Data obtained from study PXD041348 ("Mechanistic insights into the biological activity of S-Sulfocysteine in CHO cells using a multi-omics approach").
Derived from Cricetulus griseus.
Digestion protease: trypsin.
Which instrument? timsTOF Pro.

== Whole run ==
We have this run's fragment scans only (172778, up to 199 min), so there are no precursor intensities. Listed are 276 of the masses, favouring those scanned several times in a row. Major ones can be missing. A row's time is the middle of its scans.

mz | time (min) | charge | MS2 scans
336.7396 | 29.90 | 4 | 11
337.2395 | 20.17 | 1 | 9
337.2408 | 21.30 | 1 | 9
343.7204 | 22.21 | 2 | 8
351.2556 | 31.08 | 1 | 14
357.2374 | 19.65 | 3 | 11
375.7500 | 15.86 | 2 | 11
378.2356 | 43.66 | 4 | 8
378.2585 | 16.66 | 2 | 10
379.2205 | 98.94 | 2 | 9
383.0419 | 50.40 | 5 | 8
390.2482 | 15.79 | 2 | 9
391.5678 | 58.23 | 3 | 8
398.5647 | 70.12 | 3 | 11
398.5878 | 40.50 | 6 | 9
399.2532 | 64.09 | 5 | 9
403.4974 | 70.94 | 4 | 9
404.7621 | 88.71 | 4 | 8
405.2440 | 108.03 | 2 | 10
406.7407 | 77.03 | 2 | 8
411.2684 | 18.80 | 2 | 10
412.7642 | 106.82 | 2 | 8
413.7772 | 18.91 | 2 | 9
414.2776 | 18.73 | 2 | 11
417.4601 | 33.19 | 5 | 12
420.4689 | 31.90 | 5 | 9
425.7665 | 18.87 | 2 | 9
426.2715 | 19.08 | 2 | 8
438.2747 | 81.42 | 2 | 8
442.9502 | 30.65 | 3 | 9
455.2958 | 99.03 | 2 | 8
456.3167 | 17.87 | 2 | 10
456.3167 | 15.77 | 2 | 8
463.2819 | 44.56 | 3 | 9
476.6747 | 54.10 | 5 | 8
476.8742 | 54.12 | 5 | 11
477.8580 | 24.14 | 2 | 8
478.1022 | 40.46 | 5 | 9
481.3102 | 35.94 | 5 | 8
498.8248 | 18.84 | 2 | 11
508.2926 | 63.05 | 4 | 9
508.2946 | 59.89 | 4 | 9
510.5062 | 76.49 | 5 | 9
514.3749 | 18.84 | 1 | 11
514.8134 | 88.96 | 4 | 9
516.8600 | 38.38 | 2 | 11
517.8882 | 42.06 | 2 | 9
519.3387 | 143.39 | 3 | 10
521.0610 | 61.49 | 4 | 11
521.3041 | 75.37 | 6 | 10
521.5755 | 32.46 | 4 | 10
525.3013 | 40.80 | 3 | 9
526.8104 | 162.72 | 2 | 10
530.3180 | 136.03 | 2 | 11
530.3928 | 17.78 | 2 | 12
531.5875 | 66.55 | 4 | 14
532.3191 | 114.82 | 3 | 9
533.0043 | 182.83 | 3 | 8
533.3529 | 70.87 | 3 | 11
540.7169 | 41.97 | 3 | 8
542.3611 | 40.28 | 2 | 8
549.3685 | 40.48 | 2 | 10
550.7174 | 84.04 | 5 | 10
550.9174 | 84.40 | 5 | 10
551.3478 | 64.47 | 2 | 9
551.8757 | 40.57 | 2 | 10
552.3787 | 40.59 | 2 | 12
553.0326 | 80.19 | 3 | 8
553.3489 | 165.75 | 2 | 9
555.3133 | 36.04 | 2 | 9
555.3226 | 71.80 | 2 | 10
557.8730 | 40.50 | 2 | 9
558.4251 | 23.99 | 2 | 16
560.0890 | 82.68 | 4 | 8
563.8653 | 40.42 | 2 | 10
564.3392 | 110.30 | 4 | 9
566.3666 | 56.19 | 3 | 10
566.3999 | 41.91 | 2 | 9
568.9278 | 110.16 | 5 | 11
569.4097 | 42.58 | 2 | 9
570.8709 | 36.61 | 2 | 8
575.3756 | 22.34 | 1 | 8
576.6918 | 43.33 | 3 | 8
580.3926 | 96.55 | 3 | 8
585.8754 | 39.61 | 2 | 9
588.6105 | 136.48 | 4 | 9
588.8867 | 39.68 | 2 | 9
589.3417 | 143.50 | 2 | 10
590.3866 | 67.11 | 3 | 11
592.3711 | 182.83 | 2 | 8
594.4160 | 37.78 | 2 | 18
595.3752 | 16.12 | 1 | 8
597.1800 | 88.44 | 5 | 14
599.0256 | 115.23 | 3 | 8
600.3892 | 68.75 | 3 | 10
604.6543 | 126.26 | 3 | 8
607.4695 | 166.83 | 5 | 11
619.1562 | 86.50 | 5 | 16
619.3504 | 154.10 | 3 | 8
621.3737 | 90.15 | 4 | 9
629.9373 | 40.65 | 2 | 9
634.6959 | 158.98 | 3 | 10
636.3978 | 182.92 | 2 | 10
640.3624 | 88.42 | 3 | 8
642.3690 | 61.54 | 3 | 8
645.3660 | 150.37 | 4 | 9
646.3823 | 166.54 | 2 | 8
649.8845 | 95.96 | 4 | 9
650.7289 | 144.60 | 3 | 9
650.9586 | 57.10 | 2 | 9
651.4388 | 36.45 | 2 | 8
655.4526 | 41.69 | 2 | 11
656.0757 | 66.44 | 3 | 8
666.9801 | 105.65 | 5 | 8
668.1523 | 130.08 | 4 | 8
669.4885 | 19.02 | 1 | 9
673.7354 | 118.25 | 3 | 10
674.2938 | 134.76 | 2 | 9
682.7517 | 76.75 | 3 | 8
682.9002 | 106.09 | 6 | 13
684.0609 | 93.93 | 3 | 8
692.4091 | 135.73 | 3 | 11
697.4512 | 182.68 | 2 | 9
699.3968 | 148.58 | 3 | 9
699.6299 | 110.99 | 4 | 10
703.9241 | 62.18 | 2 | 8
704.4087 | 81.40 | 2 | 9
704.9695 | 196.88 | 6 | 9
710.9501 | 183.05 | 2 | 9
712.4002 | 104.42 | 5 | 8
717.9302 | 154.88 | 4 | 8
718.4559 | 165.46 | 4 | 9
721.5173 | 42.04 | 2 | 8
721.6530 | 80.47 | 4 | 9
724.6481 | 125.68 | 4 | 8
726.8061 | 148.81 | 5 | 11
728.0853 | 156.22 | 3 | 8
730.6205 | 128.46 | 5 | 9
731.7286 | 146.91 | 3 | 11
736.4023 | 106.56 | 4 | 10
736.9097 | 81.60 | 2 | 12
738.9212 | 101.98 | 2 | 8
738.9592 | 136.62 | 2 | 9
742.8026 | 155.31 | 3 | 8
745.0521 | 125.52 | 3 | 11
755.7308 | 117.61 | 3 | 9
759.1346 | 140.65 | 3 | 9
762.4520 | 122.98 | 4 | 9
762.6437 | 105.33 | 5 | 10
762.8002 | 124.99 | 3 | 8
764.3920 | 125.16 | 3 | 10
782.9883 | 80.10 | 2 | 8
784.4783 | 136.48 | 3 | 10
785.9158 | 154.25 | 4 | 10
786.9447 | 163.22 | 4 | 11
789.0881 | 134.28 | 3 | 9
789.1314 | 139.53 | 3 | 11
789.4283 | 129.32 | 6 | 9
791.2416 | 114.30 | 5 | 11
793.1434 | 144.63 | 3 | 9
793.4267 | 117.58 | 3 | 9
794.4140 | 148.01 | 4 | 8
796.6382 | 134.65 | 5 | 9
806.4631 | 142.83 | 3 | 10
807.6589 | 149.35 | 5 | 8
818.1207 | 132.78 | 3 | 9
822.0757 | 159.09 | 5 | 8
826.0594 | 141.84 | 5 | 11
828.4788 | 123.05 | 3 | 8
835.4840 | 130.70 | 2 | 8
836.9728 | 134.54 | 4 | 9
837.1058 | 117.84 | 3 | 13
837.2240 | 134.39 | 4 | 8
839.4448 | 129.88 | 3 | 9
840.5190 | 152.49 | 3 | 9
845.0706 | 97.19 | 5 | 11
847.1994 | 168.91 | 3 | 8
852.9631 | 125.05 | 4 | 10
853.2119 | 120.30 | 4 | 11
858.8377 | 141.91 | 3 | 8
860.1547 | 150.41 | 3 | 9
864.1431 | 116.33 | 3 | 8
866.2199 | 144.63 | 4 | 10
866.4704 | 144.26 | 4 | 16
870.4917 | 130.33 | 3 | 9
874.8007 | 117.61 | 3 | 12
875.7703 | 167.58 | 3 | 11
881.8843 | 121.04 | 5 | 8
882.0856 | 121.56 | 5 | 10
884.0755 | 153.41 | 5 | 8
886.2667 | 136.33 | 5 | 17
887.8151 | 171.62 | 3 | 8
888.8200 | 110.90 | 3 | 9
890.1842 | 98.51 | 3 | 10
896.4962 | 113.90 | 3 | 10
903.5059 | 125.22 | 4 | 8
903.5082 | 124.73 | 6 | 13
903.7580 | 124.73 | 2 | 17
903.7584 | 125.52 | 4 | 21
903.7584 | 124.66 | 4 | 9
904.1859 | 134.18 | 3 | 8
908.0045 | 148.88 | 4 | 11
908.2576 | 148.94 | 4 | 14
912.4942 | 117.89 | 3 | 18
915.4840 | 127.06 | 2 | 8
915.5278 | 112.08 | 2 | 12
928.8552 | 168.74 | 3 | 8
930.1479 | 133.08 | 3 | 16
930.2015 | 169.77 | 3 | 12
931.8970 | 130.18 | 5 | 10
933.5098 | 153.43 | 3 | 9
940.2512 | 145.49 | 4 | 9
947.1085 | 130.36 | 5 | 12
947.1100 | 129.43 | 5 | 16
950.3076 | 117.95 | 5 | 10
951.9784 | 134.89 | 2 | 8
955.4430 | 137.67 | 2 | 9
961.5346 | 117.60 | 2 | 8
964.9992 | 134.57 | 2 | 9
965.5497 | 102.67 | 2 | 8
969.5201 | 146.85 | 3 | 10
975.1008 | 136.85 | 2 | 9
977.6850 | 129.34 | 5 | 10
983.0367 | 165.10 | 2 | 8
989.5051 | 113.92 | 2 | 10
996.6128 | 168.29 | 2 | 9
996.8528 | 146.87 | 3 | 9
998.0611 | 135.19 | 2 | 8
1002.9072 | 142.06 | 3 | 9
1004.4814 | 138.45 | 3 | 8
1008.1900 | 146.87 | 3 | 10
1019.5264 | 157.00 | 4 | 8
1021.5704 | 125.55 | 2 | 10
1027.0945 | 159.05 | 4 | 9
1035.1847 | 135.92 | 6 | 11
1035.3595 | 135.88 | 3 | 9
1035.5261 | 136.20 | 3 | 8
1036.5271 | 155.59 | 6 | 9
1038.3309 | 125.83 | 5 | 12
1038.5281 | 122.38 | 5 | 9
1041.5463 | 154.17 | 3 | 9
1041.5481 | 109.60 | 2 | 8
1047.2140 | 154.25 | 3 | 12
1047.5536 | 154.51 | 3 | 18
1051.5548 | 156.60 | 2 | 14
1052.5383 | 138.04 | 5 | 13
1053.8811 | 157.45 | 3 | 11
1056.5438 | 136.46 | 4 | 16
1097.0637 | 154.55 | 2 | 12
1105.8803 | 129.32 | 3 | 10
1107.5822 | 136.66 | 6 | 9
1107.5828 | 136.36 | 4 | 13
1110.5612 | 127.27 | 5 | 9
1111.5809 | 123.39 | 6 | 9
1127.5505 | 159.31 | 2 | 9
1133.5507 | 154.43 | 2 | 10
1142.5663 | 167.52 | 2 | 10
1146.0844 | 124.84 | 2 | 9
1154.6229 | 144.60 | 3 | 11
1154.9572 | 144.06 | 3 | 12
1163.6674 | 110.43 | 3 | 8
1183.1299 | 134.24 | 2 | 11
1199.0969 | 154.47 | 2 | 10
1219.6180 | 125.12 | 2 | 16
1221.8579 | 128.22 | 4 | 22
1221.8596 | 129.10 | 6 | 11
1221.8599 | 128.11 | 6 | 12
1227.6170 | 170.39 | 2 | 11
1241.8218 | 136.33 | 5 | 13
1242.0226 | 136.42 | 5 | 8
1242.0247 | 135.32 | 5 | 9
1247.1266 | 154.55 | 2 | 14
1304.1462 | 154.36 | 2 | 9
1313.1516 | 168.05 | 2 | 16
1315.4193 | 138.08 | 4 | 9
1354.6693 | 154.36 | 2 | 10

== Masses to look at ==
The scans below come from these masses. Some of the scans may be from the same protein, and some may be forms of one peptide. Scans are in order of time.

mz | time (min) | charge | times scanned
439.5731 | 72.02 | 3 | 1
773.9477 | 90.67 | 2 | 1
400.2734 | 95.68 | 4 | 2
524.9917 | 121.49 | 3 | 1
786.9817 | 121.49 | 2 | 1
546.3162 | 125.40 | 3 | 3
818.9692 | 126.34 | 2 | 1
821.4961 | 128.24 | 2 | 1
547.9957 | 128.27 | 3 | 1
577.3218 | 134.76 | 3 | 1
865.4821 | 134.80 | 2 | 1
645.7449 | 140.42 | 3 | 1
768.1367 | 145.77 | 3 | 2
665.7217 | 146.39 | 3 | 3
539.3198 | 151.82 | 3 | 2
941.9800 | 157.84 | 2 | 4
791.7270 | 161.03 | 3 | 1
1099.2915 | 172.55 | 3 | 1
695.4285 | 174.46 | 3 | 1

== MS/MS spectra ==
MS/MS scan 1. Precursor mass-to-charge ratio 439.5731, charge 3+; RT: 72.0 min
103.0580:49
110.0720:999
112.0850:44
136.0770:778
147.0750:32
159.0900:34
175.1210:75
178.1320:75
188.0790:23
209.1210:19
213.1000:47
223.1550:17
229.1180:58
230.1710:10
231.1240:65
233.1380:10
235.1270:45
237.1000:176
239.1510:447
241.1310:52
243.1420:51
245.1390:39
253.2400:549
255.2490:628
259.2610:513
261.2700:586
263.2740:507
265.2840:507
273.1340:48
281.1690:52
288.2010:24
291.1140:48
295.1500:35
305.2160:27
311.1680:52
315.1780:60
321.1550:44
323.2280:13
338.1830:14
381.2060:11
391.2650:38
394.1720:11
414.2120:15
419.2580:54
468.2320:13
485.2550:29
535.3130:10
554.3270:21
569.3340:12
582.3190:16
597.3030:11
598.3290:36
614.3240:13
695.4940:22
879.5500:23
Candidate: (tmtpro)-NYHIFYR
Reliability: 0.65
Not ruled out: n/a
Ion assignments:
m/z 110.07: imm(H)
m/z 136.08: imm(Y)
m/z 175.12: y1
m/z 305.22: tag ion
m/z 321.16: y2-NH3
m/z 338.18: y2
m/z 391.27: a1
m/z 414.21: YHI internal
m/z 419.26: b1
m/z 468.23: y3-NH3
m/z 485.26: y3
m/z 554.33: a2
m/z 582.32: b2
m/z 598.33: y4

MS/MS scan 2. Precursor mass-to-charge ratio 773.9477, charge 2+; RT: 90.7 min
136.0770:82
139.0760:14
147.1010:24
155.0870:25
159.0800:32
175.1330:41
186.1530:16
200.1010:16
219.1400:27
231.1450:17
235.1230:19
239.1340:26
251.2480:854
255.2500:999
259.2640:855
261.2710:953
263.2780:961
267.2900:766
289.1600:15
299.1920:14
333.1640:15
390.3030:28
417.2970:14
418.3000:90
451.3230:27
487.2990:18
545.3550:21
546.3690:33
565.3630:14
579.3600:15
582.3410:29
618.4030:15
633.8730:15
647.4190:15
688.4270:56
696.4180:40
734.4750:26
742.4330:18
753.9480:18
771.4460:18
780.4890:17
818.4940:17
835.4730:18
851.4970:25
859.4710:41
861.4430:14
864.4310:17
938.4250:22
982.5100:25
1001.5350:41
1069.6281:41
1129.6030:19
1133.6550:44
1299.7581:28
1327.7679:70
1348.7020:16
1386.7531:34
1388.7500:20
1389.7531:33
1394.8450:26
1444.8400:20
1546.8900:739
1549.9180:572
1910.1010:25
Candidate: (tmtpro)-LQAAYMNK(tmtpro)
Reliability: 0.90
Not ruled out: n/a
Ion assignments:
m/z 136.08: imm(Y)
m/z 390.30: a1
m/z 418.30: b1
m/z 451.32: y1
m/z 565.36: y2
m/z 688.43: b4
m/z 851.50: b5
m/z 859.47: y4
m/z 1001.54: y6
m/z 1129.60: y7
m/z 1546.89: precursor

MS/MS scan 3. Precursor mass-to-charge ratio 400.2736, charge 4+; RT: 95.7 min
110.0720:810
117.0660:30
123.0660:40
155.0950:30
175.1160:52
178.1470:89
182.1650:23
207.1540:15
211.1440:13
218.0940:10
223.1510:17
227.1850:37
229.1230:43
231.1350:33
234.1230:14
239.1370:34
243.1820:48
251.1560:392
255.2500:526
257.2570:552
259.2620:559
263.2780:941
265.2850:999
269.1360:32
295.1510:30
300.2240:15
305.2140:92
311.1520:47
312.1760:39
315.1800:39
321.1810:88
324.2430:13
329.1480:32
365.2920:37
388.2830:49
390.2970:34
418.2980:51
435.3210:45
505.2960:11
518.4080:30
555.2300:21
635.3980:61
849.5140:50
Candidate: (tmtpro)-LK(tmtpro)IPLIHR
Reliability: 0.95
Not ruled out: n/a
Ion assignments:
m/z 110.07: imm(H)
m/z 175.12: y1
m/z 295.15: y2-NH3
m/z 305.21: tag ion
m/z 312.18: y2
m/z 390.30: a1
m/z 418.30: b1
m/z 635.40: y5

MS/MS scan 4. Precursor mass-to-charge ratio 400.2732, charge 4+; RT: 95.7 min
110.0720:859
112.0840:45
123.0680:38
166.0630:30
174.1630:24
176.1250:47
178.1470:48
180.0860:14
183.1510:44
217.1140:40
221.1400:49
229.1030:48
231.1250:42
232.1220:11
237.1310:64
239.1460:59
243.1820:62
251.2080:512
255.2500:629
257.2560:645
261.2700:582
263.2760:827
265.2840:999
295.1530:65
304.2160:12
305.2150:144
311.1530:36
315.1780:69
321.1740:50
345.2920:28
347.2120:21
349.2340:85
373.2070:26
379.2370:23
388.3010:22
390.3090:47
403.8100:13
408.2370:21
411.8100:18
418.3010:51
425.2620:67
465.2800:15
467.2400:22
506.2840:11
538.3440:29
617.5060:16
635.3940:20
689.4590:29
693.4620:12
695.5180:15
Candidate: (tmtpro)-LK(tmtpro)IPLIHR
Reliability: 0.98
Not ruled out: n/a
Ion assignments:
m/z 110.07: imm(H)
m/z 295.15: y2-NH3
m/z 305.22: tag ion
m/z 390.31: a1
m/z 408.24: y3-NH3
m/z 418.30: b1
m/z 425.26: y3
m/z 538.34: y4
m/z 635.39: y5

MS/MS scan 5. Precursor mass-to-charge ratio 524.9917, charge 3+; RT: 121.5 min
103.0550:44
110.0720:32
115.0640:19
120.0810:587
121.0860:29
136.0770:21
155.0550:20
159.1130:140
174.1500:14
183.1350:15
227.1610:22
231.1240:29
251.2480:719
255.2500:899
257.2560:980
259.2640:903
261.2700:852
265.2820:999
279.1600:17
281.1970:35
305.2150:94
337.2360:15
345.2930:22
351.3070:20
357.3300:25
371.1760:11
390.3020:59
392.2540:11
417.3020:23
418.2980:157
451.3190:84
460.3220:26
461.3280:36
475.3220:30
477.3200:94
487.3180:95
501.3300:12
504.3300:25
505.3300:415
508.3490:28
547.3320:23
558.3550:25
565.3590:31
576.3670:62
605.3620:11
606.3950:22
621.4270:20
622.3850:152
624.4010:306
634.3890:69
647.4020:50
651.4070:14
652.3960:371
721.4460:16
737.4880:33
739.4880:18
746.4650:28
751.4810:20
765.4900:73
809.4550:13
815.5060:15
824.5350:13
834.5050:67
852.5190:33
Candidate: (tmtpro)-LSFISVGNK(tmtpro)
Reliability: 0.99
Not ruled out: n/a
Ion assignments:
m/z 120.08: imm(F)
m/z 121.09: imm(F) M+1
m/z 305.22: tag ion
m/z 390.30: a1
m/z 418.30: b1
m/z 451.32: y1
m/z 487.32: b2-H2O
m/z 505.33: b2
m/z 565.36: y2
m/z 605.36: y3-NH3
m/z 622.39: y3
m/z 624.40: a3
m/z 634.39: b3-H2O
m/z 652.40: b3
m/z 721.45: y4
m/z 737.49: a4
m/z 765.49: b4
m/z 834.51: b5-H2O
m/z 852.52: b5

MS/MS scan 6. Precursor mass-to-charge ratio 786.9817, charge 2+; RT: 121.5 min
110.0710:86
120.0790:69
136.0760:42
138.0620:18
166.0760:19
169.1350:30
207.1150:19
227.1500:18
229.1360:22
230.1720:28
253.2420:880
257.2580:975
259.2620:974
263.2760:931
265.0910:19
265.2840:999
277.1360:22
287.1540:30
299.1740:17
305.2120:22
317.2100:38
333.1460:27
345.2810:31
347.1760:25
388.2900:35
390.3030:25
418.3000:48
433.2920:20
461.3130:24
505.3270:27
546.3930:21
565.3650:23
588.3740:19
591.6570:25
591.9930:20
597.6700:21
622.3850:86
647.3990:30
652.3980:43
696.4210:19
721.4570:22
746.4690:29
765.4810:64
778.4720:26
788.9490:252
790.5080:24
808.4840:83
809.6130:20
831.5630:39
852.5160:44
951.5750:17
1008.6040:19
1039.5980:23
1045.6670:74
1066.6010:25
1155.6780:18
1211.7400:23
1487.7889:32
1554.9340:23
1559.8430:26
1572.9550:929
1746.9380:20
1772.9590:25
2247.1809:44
Same neutral mass as scan 5, in a different charge state and at about the same time. Recurring here: that scan's b1, b2, b3, b4, b5, y2, y3 and y4.
Candidate: (tmtpro)-LSFISVGNK(tmtpro)
Reliability: 0.90
Not ruled out: n/a
Ion assignments:
m/z 120.08: imm(F)
m/z 305.21: tag ion
m/z 390.30: a1
m/z 418.30: b1
m/z 505.33: b2
m/z 565.37: y2
m/z 622.39: y3
m/z 652.40: b3
m/z 721.46: y4
m/z 765.48: b4
m/z 778.47: precursor-NH3²⁺
m/z 808.48: y5
m/z 852.52: b5
m/z 951.58: b6
m/z 1008.60: b7
m/z 1155.68: y8
m/z 1572.96: precursor

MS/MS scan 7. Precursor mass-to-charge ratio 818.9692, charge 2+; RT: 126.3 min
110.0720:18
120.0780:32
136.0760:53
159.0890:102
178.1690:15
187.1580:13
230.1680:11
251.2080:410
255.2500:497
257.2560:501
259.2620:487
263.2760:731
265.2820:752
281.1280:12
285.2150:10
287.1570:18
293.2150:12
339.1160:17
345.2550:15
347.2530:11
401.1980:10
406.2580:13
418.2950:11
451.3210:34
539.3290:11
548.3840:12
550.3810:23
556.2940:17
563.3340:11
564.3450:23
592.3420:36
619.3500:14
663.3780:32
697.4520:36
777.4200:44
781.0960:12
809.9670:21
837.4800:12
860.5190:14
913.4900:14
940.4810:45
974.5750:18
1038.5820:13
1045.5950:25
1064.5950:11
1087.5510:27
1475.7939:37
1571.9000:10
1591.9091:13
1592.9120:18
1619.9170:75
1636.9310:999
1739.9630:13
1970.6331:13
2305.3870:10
Candidate: (tmtpro)-TWANYFVK(tmtpro)
Reliability: 0.90
Not ruled out: n/a
Ion assignments:
m/z 120.08: imm(F)
m/z 136.08: imm(Y)
m/z 159.09: imm(W)
m/z 406.26: b1
m/z 451.32: y1
m/z 550.38: y2
m/z 564.35: a2
m/z 592.34: b2
m/z 663.38: b3
m/z 697.45: y3
m/z 777.42: b4
m/z 809.97: precursor-H2O²⁺
m/z 860.52: y4
m/z 940.48: b5
m/z 974.58: y5
m/z 1045.60: y6
m/z 1087.55: b6
m/z 1636.93: precursor

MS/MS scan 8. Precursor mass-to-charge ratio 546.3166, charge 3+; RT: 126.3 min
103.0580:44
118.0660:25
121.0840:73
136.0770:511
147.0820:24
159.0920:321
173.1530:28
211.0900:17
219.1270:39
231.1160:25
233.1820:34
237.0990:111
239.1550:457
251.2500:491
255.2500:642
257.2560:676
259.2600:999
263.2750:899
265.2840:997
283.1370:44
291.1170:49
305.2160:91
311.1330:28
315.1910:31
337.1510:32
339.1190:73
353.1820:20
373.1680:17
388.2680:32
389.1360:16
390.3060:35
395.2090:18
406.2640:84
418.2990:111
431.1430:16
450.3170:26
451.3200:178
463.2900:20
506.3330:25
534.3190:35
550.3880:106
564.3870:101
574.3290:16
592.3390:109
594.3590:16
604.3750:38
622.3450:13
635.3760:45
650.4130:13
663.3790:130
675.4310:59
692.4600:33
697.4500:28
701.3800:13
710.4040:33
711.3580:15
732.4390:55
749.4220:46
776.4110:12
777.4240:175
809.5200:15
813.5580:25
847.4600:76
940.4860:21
The same neutral mass as scan 7, in a different charge state and at about the same time. Shared peaks include that scan's b1, b2, b3, b4, b5, y1, y2 and y3.
Candidate: (tmtpro)-TWANYFVK(tmtpro)
Reliability: 0.99
Not ruled out: n/a
Ion assignments:
m/z 136.08: imm(Y)
m/z 159.09: imm(W)
m/z 305.22: tag ion
m/z 406.26: b1
m/z 451.32: y1
m/z 550.39: y2
m/z 574.33: b2-H2O
m/z 592.34: b2
m/z 635.38: a3
m/z 663.38: b3
m/z 697.45: y3
m/z 749.42: a4
m/z 777.42: b4
m/z 940.49: b5

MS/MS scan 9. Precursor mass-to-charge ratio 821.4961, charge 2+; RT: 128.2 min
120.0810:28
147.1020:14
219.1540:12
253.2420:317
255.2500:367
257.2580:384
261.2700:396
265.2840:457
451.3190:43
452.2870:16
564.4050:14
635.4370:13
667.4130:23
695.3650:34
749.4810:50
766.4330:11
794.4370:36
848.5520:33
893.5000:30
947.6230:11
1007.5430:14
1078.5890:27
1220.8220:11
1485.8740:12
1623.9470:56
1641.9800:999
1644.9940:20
Candidate: (tmtpro)-FNEVVNALK(tmtpro)
Reliability: 0.90
Not ruled out: n/a
Ion assignments:
m/z 120.08: imm(F)
m/z 451.32: y1
m/z 452.29: b1
m/z 564.41: y2
m/z 635.44: y3
m/z 695.37: b3
m/z 749.48: y4
m/z 794.44: b4
m/z 848.55: y5
m/z 893.50: b5
m/z 947.62: y6
m/z 1007.54: b6
m/z 1078.59: b7
m/z 1641.98: precursor

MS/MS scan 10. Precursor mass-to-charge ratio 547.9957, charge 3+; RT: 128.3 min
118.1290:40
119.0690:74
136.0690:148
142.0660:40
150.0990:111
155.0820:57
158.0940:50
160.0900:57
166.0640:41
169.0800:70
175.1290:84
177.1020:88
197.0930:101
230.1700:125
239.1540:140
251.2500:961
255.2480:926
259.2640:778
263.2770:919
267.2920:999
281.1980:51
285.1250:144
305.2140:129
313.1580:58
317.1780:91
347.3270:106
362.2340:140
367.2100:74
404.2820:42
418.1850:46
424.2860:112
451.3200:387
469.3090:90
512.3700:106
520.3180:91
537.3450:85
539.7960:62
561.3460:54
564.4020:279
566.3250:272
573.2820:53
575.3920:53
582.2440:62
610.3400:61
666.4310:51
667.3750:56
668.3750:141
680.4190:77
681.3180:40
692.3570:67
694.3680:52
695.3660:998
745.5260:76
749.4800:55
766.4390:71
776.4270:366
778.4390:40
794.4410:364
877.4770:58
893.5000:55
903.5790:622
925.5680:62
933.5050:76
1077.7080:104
The same neutral mass as scan 9, in a different charge state and at about the same time. Recurring here: that scan's b3, b4, b5, y1, y2 and y4.
Candidate: (tmtpro)-FNEVVNALK(tmtpro)
Reliability: 0.98
Not ruled out: n/a
Ion assignments:
m/z 305.21: tag ion
m/z 424.29: a1
m/z 451.32: y1
m/z 564.40: y2
m/z 566.33: b2
m/z 667.38: a3
m/z 695.37: b3
m/z 749.48: y4
m/z 766.44: a4
m/z 776.43: b4-H2O
m/z 794.44: b4
m/z 893.50: b5

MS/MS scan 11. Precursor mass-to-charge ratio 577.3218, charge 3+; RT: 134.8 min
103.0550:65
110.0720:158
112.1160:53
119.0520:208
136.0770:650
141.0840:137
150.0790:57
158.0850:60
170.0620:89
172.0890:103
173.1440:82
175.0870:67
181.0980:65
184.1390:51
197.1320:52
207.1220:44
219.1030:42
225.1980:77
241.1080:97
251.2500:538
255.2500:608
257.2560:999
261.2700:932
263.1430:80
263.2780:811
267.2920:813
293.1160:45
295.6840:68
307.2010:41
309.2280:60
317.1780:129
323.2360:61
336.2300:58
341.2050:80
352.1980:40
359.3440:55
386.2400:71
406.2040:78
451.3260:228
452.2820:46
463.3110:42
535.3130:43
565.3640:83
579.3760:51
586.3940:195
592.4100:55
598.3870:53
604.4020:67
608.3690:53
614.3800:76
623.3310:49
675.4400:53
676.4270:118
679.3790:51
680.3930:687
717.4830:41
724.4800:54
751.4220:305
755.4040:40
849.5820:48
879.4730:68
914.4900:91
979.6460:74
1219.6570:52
Candidate: (tmtpro)-FLDAYAMYK(tmtpro)
Reliability: 0.99
Not ruled out: n/a
Ion assignments:
m/z 136.08: imm(Y)
m/z 451.33: y1
m/z 452.28: b1
m/z 565.36: b2
m/z 614.38: y2
m/z 680.39: b3
m/z 751.42: b4
m/z 914.49: b5

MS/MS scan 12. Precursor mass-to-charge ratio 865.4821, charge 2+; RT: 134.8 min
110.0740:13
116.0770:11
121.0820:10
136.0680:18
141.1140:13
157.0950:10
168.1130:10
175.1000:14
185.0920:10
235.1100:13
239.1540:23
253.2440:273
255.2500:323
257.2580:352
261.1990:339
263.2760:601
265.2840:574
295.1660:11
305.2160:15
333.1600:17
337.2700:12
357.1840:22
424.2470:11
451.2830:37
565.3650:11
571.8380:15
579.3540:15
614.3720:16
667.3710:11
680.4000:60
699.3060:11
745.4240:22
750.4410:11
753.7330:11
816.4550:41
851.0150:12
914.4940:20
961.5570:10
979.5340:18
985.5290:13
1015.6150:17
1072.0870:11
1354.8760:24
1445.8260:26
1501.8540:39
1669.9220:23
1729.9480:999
The same neutral mass as scan 11, at another charge and at about the same time. Shared peaks include scan 11's b2, b3, b5 and y2.
Candidate: (tmtpro)-FLDAYAMYK(tmtpro)
Reliability: 0.90
Not ruled out: n/a
Ion assignments:
m/z 305.22: tag ion
m/z 565.37: b2
m/z 614.37: y2
m/z 680.40: b3
m/z 745.42: y3
m/z 816.46: y4
m/z 914.49: b5
m/z 979.53: y5
m/z 985.53: b6
m/z 1729.95: precursor

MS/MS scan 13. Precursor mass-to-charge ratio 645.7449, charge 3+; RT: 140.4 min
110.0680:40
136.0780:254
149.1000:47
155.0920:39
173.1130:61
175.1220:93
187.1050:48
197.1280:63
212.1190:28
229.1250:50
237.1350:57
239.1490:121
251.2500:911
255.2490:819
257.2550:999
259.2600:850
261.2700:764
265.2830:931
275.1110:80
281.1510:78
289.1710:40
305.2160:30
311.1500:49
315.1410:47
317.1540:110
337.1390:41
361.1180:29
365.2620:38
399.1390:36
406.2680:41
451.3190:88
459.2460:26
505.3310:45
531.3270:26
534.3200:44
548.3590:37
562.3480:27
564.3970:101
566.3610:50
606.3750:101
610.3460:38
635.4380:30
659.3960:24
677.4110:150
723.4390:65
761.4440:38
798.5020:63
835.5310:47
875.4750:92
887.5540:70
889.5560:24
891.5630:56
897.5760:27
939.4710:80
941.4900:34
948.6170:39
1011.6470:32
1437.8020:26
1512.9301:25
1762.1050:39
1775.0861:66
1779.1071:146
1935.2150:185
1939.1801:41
Candidate: (tmtpro)-TQLNLLLDK(tmtpro)LR
Reliability: 0.90
Not ruled out: n/a
Ion assignments:
m/z 175.12: y1
m/z 305.22: tag ion
m/z 406.27: b1
m/z 534.32: b2
m/z 761.44: b4
m/z 835.53: y4
m/z 948.62: y5
m/z 1512.93: y10-NH3
m/z 1935.22: precursor
Another precursor seems to contribute: (tmtpro)-TVTAM(ox)DVVYALK(tmtpro)/3 at m/z 645.71, with y1 451.32, b2 505.33, b3 606.38, y3 635.44, b4 677.41, y4 798.50, y5 897.58, b6 939.47

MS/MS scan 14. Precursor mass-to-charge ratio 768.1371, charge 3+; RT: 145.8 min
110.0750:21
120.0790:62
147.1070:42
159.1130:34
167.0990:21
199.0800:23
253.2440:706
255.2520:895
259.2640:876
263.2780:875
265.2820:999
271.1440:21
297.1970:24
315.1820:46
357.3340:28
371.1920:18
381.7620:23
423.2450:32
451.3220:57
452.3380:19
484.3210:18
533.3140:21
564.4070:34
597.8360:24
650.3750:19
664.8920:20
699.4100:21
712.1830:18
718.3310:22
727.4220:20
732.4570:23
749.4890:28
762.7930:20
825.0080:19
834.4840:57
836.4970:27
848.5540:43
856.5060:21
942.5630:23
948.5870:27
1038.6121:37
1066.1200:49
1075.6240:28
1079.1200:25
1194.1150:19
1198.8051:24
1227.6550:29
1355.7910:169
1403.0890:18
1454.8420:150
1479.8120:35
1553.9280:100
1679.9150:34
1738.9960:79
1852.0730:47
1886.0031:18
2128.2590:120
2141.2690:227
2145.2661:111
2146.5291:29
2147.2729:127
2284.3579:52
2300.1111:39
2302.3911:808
Relative to scan 9, the neutral mass is about 660.41 Da heavier. Recurring here: scan 9's y1, y2, y4 and y5. Shifted by that mass: scan 9's b3 to 1355.79 (b6 here), b4 to 1454.84 (b7 here), b5 to 1553.93 (b8 here), b7 to 1739.00 (b10 here).
Candidate: (tmtpro)-LDK(tmtpro)FNEVVNALK(tmtpro)
Reliability: 0.90
Not ruled out: n/a
Ion assignments:
m/z 120.08: imm(F)
m/z 451.32: y1
m/z 564.41: y2
m/z 732.46: y4-NH3
m/z 749.49: y4
m/z 834.48: b9²⁺
m/z 848.55: y5
m/z 948.59: b3-NH3
m/z 1355.79: b6
m/z 1454.84: b7
m/z 1553.93: b8
m/z 1739.00: b10
m/z 1852.07: b11
m/z 2302.39: precursor

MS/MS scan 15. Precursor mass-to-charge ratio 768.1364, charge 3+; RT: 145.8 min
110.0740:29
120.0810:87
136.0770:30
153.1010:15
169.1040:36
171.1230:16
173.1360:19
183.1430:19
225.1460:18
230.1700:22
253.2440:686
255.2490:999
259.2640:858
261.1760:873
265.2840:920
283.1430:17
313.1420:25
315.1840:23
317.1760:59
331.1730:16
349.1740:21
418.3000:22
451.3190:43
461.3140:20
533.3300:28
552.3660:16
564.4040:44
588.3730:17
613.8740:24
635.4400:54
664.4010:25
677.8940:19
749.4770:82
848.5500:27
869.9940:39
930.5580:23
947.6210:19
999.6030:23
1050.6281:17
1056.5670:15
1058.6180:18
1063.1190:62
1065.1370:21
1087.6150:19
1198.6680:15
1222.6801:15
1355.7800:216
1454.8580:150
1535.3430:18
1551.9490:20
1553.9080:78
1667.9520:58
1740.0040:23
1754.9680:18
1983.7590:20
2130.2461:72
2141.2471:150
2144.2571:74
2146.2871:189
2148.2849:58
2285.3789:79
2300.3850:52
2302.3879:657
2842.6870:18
Same precursor as scan 14 and at about the same time. The peaks in common include that scan's b6, b7, b8, y1, y2, y4 and y5.
Candidate: (tmtpro)-LDK(tmtpro)FNEVVNALK(tmtpro)
Reliability: 0.90
Not ruled out: n/a
Ion assignments:
m/z 120.08: imm(F)
m/z 418.30: b1
m/z 451.32: y1
m/z 533.33: b2
m/z 564.40: y2
m/z 613.87: b5²⁺
m/z 635.44: y3
m/z 749.48: y4
m/z 848.55: y5
m/z 869.99: b10²⁺
m/z 947.62: y6
m/z 1355.78: b6
m/z 1454.86: b7
m/z 1553.91: b8
m/z 1667.95: b9
m/z 2302.39: precursor

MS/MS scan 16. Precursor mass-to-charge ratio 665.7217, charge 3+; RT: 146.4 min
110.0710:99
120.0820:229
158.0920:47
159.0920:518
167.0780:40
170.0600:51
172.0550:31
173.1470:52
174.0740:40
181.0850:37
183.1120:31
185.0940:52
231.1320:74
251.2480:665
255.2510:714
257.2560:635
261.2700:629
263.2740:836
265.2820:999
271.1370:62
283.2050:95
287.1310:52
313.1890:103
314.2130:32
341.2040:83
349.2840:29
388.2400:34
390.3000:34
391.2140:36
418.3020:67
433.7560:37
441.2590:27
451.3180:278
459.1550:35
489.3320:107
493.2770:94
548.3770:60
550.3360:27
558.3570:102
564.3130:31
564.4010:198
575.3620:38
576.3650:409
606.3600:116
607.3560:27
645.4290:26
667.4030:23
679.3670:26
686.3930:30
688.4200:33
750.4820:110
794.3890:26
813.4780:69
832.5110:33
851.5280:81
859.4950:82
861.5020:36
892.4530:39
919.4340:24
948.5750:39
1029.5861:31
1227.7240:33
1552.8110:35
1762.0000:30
Candidate: (tmtpro)-LASPWTSPTWLK(tmtpro)
Reliability: 0.99
Not ruled out: n/a
Ion assignments:
m/z 159.09: imm(W)
m/z 390.30: a1
m/z 451.32: y1
m/z 489.33: b2
m/z 558.36: b3-H2O
m/z 564.40: y2
m/z 576.37: b3
m/z 750.48: y3
m/z 851.53: y4
m/z 859.50: b5
m/z 948.58: y5

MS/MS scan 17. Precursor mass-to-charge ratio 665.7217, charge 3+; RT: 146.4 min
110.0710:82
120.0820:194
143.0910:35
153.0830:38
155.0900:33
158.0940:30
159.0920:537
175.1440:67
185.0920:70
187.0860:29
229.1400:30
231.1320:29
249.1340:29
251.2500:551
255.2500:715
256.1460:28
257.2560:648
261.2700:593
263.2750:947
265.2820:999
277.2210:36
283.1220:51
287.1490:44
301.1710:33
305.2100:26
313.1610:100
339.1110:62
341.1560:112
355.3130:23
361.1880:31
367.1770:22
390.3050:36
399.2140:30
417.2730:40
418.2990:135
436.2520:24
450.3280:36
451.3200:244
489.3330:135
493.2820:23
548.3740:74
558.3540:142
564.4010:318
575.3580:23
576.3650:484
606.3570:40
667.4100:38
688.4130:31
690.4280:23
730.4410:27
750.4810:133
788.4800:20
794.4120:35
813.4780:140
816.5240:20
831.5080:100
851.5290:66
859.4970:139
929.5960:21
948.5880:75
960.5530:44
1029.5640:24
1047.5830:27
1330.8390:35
Same precursor as scan 16 and at about the same time. Recurring here: that scan's b2, b3, b5, y1, y2, y3, y4 and y5.
Candidate: (tmtpro)-LASPWTSPTWLK(tmtpro)
Reliability: 0.99
Not ruled out: n/a
Ion assignments:
m/z 159.09: imm(W)
m/z 390.31: a1
m/z 418.30: b1
m/z 451.32: y1
m/z 489.33: b2
m/z 548.37: a3
m/z 558.35: b3-H2O
m/z 564.40: y2
m/z 576.37: b3
m/z 750.48: y3
m/z 831.51: a5
m/z 851.53: y4
m/z 859.50: b5
m/z 948.59: y5
m/z 960.55: b6
m/z 1029.56: b7-H2O
m/z 1047.58: b7

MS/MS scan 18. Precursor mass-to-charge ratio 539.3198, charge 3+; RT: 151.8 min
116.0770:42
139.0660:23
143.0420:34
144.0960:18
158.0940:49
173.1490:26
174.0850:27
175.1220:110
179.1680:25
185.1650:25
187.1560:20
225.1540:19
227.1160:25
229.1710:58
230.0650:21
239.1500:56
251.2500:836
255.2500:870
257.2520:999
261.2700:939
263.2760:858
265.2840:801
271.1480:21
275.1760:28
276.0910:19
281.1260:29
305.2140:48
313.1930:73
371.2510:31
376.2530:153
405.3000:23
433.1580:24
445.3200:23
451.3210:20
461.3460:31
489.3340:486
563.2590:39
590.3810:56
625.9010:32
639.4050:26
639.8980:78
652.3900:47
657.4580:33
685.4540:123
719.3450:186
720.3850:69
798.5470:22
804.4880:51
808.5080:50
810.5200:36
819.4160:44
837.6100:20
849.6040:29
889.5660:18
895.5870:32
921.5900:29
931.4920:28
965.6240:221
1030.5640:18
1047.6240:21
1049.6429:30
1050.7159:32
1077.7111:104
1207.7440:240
Candidate: (tmtpro)-AIPVLVGVLC(cam)DR
Reliability: 0.90
Not ruled out: n/a
Ion assignments:
m/z 158.09: y1-NH3
m/z 175.12: y1
m/z 305.21: tag ion
m/z 376.25: b1
m/z 433.16: y3-NH3
m/z 461.35: a2
m/z 489.33: b2
m/z 563.26: y4
m/z 657.46: a4
m/z 685.45: b4
m/z 719.35: y6
m/z 798.55: b5
m/z 931.49: y8
m/z 1030.56: y9

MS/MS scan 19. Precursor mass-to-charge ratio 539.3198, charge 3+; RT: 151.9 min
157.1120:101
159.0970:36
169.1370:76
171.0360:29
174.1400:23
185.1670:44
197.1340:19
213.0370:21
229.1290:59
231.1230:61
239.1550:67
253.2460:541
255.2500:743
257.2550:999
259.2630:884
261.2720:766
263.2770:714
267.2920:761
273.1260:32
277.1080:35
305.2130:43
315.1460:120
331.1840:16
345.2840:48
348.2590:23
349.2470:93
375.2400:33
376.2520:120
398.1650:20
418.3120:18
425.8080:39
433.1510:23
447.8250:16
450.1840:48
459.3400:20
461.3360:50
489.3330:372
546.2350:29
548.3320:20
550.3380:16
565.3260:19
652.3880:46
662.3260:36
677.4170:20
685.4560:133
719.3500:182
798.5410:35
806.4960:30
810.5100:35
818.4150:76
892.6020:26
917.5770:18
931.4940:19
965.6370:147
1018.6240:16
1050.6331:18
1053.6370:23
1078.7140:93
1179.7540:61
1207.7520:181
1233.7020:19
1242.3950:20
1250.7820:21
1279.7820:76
Same precursor as scan 18 and at about the same time. Shared peaks include scan 18's b1, b2, b4, b5, y6 and y8.
Candidate: (tmtpro)-AIPVLVGVLC(cam)DR
Reliability: 0.90
Not ruled out: n/a
Ion assignments:
m/z 273.13: y4-H2O²⁺
m/z 305.21: tag ion
m/z 348.26: a1
m/z 376.25: b1
m/z 433.15: y3-NH3
m/z 450.18: y3
m/z 461.34: a2
m/z 489.33: b2
m/z 546.24: y4-NH3
m/z 662.33: y5
m/z 685.46: b4
m/z 719.35: y6
m/z 798.54: b5
m/z 818.42: y7
m/z 931.49: y8

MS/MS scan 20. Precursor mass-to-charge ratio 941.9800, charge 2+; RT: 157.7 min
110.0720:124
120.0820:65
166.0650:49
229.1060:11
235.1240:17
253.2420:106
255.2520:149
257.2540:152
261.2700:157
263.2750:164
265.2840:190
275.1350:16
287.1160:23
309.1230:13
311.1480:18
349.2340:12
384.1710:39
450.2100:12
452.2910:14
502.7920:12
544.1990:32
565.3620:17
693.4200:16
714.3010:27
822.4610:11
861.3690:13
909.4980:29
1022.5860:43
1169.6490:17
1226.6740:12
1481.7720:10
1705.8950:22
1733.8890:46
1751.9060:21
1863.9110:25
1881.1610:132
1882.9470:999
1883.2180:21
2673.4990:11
Candidate: unidentified

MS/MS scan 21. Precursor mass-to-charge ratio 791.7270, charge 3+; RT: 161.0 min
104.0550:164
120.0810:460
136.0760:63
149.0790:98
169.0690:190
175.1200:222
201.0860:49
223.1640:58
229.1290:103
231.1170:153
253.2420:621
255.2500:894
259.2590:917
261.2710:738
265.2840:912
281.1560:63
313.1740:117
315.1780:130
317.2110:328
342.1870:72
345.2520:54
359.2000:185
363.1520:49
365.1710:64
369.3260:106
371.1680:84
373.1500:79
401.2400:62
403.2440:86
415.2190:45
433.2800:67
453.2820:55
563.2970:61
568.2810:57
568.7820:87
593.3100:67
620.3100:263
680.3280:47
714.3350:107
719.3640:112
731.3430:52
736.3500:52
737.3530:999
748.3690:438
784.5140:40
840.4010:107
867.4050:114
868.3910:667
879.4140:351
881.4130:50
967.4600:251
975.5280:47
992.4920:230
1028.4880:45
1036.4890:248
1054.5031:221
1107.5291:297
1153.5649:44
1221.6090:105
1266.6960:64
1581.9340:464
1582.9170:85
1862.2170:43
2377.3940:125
Candidate: (tmtpro)-QC(cam)SGMVSVLDLMQGGFPSR
Reliability: 0.99
Not ruled out: n/a
Ion assignments:
m/z 104.06: imm(M)
m/z 120.08: imm(F)
m/z 175.12: y1
m/z 231.12: MV internal
m/z 359.20: y3
m/z 415.22: SVLD internal
m/z 433.28: b1
m/z 563.30: y5
m/z 593.31: b2
m/z 620.31: y6
m/z 680.33: b3
m/z 731.34: y7-NH3
m/z 737.35: b4
m/z 748.37: y7
m/z 840.40: a5
m/z 868.39: b5
m/z 879.41: y8
m/z 967.46: b6
m/z 992.49: y9
m/z 1036.49: b7-H2O
m/z 1054.50: b7
m/z 1107.53: y10
m/z 1153.56: b8

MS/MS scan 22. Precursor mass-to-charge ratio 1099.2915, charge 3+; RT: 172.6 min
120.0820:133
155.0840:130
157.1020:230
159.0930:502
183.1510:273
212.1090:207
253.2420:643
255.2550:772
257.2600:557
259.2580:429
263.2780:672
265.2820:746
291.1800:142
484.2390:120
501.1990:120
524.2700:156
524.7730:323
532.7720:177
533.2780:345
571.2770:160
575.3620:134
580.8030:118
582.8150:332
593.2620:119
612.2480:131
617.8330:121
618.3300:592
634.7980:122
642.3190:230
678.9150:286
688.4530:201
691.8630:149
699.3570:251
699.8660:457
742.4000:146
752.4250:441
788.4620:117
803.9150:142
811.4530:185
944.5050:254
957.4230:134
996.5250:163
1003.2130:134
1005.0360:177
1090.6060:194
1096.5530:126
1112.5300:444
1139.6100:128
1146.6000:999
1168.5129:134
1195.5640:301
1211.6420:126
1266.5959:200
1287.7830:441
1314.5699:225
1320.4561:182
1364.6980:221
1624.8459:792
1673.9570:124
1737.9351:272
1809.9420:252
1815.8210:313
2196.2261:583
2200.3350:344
Candidate: (tmtpro)-GFGGAMTDATALNILALSPSAQNLLLK(tmtpro)
Reliability: 0.60
Not ruled out: n/a
Ion assignments:
m/z 120.08: imm(F)
m/z 678.92: y10-H2O²⁺
m/z 1112.53: b9
m/z 1195.56: b10-H2O
m/z 1266.60: b11-H2O
m/z 1287.78: y9
m/z 1624.85: b14
m/z 1737.94: b15

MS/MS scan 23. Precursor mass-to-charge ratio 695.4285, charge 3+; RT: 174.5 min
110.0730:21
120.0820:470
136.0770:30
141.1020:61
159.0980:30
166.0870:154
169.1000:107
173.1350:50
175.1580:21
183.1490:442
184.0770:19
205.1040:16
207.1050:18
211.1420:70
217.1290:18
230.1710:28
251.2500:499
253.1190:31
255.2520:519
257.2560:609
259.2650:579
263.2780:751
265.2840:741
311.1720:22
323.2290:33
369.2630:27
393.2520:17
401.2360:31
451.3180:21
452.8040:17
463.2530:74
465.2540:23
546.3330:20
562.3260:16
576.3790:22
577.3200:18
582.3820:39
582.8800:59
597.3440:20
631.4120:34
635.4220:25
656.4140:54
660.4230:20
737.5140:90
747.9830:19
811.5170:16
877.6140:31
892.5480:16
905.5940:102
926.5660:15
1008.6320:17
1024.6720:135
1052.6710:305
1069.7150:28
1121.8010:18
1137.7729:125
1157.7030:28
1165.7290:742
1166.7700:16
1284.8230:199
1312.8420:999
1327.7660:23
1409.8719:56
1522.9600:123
Candidate: (tmtpro)-K(tmtpro)PAFLFPIVPLSF
Reliability: 0.99
Not ruled out: n/a
Ion assignments:
m/z 120.08: imm(F)
m/z 166.09: y1
m/z 253.12: y2
m/z 369.26: b1²⁺
m/z 463.25: y4
m/z 562.33: y5
m/z 737.51: b1
m/z 811.52: b9²⁺
m/z 877.61: a3
m/z 905.59: b3
m/z 1024.67: a4
m/z 1052.67: b4
m/z 1284.82: a6
m/z 1312.84: b6
m/z 1409.87: b7
m/z 1522.96: b8

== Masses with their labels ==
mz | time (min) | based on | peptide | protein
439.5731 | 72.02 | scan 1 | (tmtpro)-NYHIFYR (uncertain) | Myo6, if the peptide is right
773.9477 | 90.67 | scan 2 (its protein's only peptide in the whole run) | (tmtpro)-LQAAYMNK(tmtpro) | Mns1 (rests on one peptide)
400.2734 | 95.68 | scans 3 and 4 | (tmtpro)-LK(tmtpro)IPLIHR | Gba
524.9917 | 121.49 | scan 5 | (tmtpro)-LSFISVGNK(tmtpro) | Myo6
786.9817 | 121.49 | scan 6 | (tmtpro)-LSFISVGNK(tmtpro) | Myo6
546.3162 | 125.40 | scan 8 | (tmtpro)-TWANYFVK(tmtpro) | Gba
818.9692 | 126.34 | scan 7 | (tmtpro)-TWANYFVK(tmtpro) | Gba
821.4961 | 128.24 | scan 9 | (tmtpro)-FNEVVNALK(tmtpro) | Myo6
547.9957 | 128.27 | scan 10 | (tmtpro)-FNEVVNALK(tmtpro) | Myo6
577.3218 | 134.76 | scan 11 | (tmtpro)-FLDAYAMYK(tmtpro) | Gba
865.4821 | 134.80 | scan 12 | (tmtpro)-FLDAYAMYK(tmtpro) | Gba
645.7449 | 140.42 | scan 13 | (tmtpro)-TQLNLLLDK(tmtpro)LR | Myo6
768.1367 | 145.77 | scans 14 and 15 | (tmtpro)-LDK(tmtpro)FNEVVNALK(tmtpro) | Myo6
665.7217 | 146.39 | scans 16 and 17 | (tmtpro)-LASPWTSPTWLK(tmtpro) | Gba
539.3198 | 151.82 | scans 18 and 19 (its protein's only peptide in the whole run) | (tmtpro)-AIPVLVGVLC(cam)DR | DOHH (rests on one peptide)
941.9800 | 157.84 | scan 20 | unknown | -
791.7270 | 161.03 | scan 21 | (tmtpro)-QC(cam)SGMVSVLDLMQGGFPSR | Myo6
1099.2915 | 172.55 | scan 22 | (tmtpro)-GFGGAMTDATALNILALSPSAQNLLLK(tmtpro) (uncertain) | Gba, if the peptide is right
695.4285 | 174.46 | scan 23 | (tmtpro)-K(tmtpro)PAFLFPIVPLSF | Putative transmembrane protein C9orf46 like protein (A0A061IAA8)

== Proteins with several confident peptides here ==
- Scans 3, 4, 7, 8, 11, 12, 16 and 17: 4 peptides of Glucosylceramidase (Gba, G3HC47). These scans cover residues 175-182, 194-205 and 227-243 of its 515 residues. Scan 22 may belong here too.
- Scans 5, 6, 9, 10, 13, 14, 15 and 21: 5 peptides of Unconventional myosin-VI (Myo6, A0A8C2N7S4). These scans cover residues 638-646, 649-659, 690-708 and 850-861 of its 1294 residues. Scan 1 may belong here too.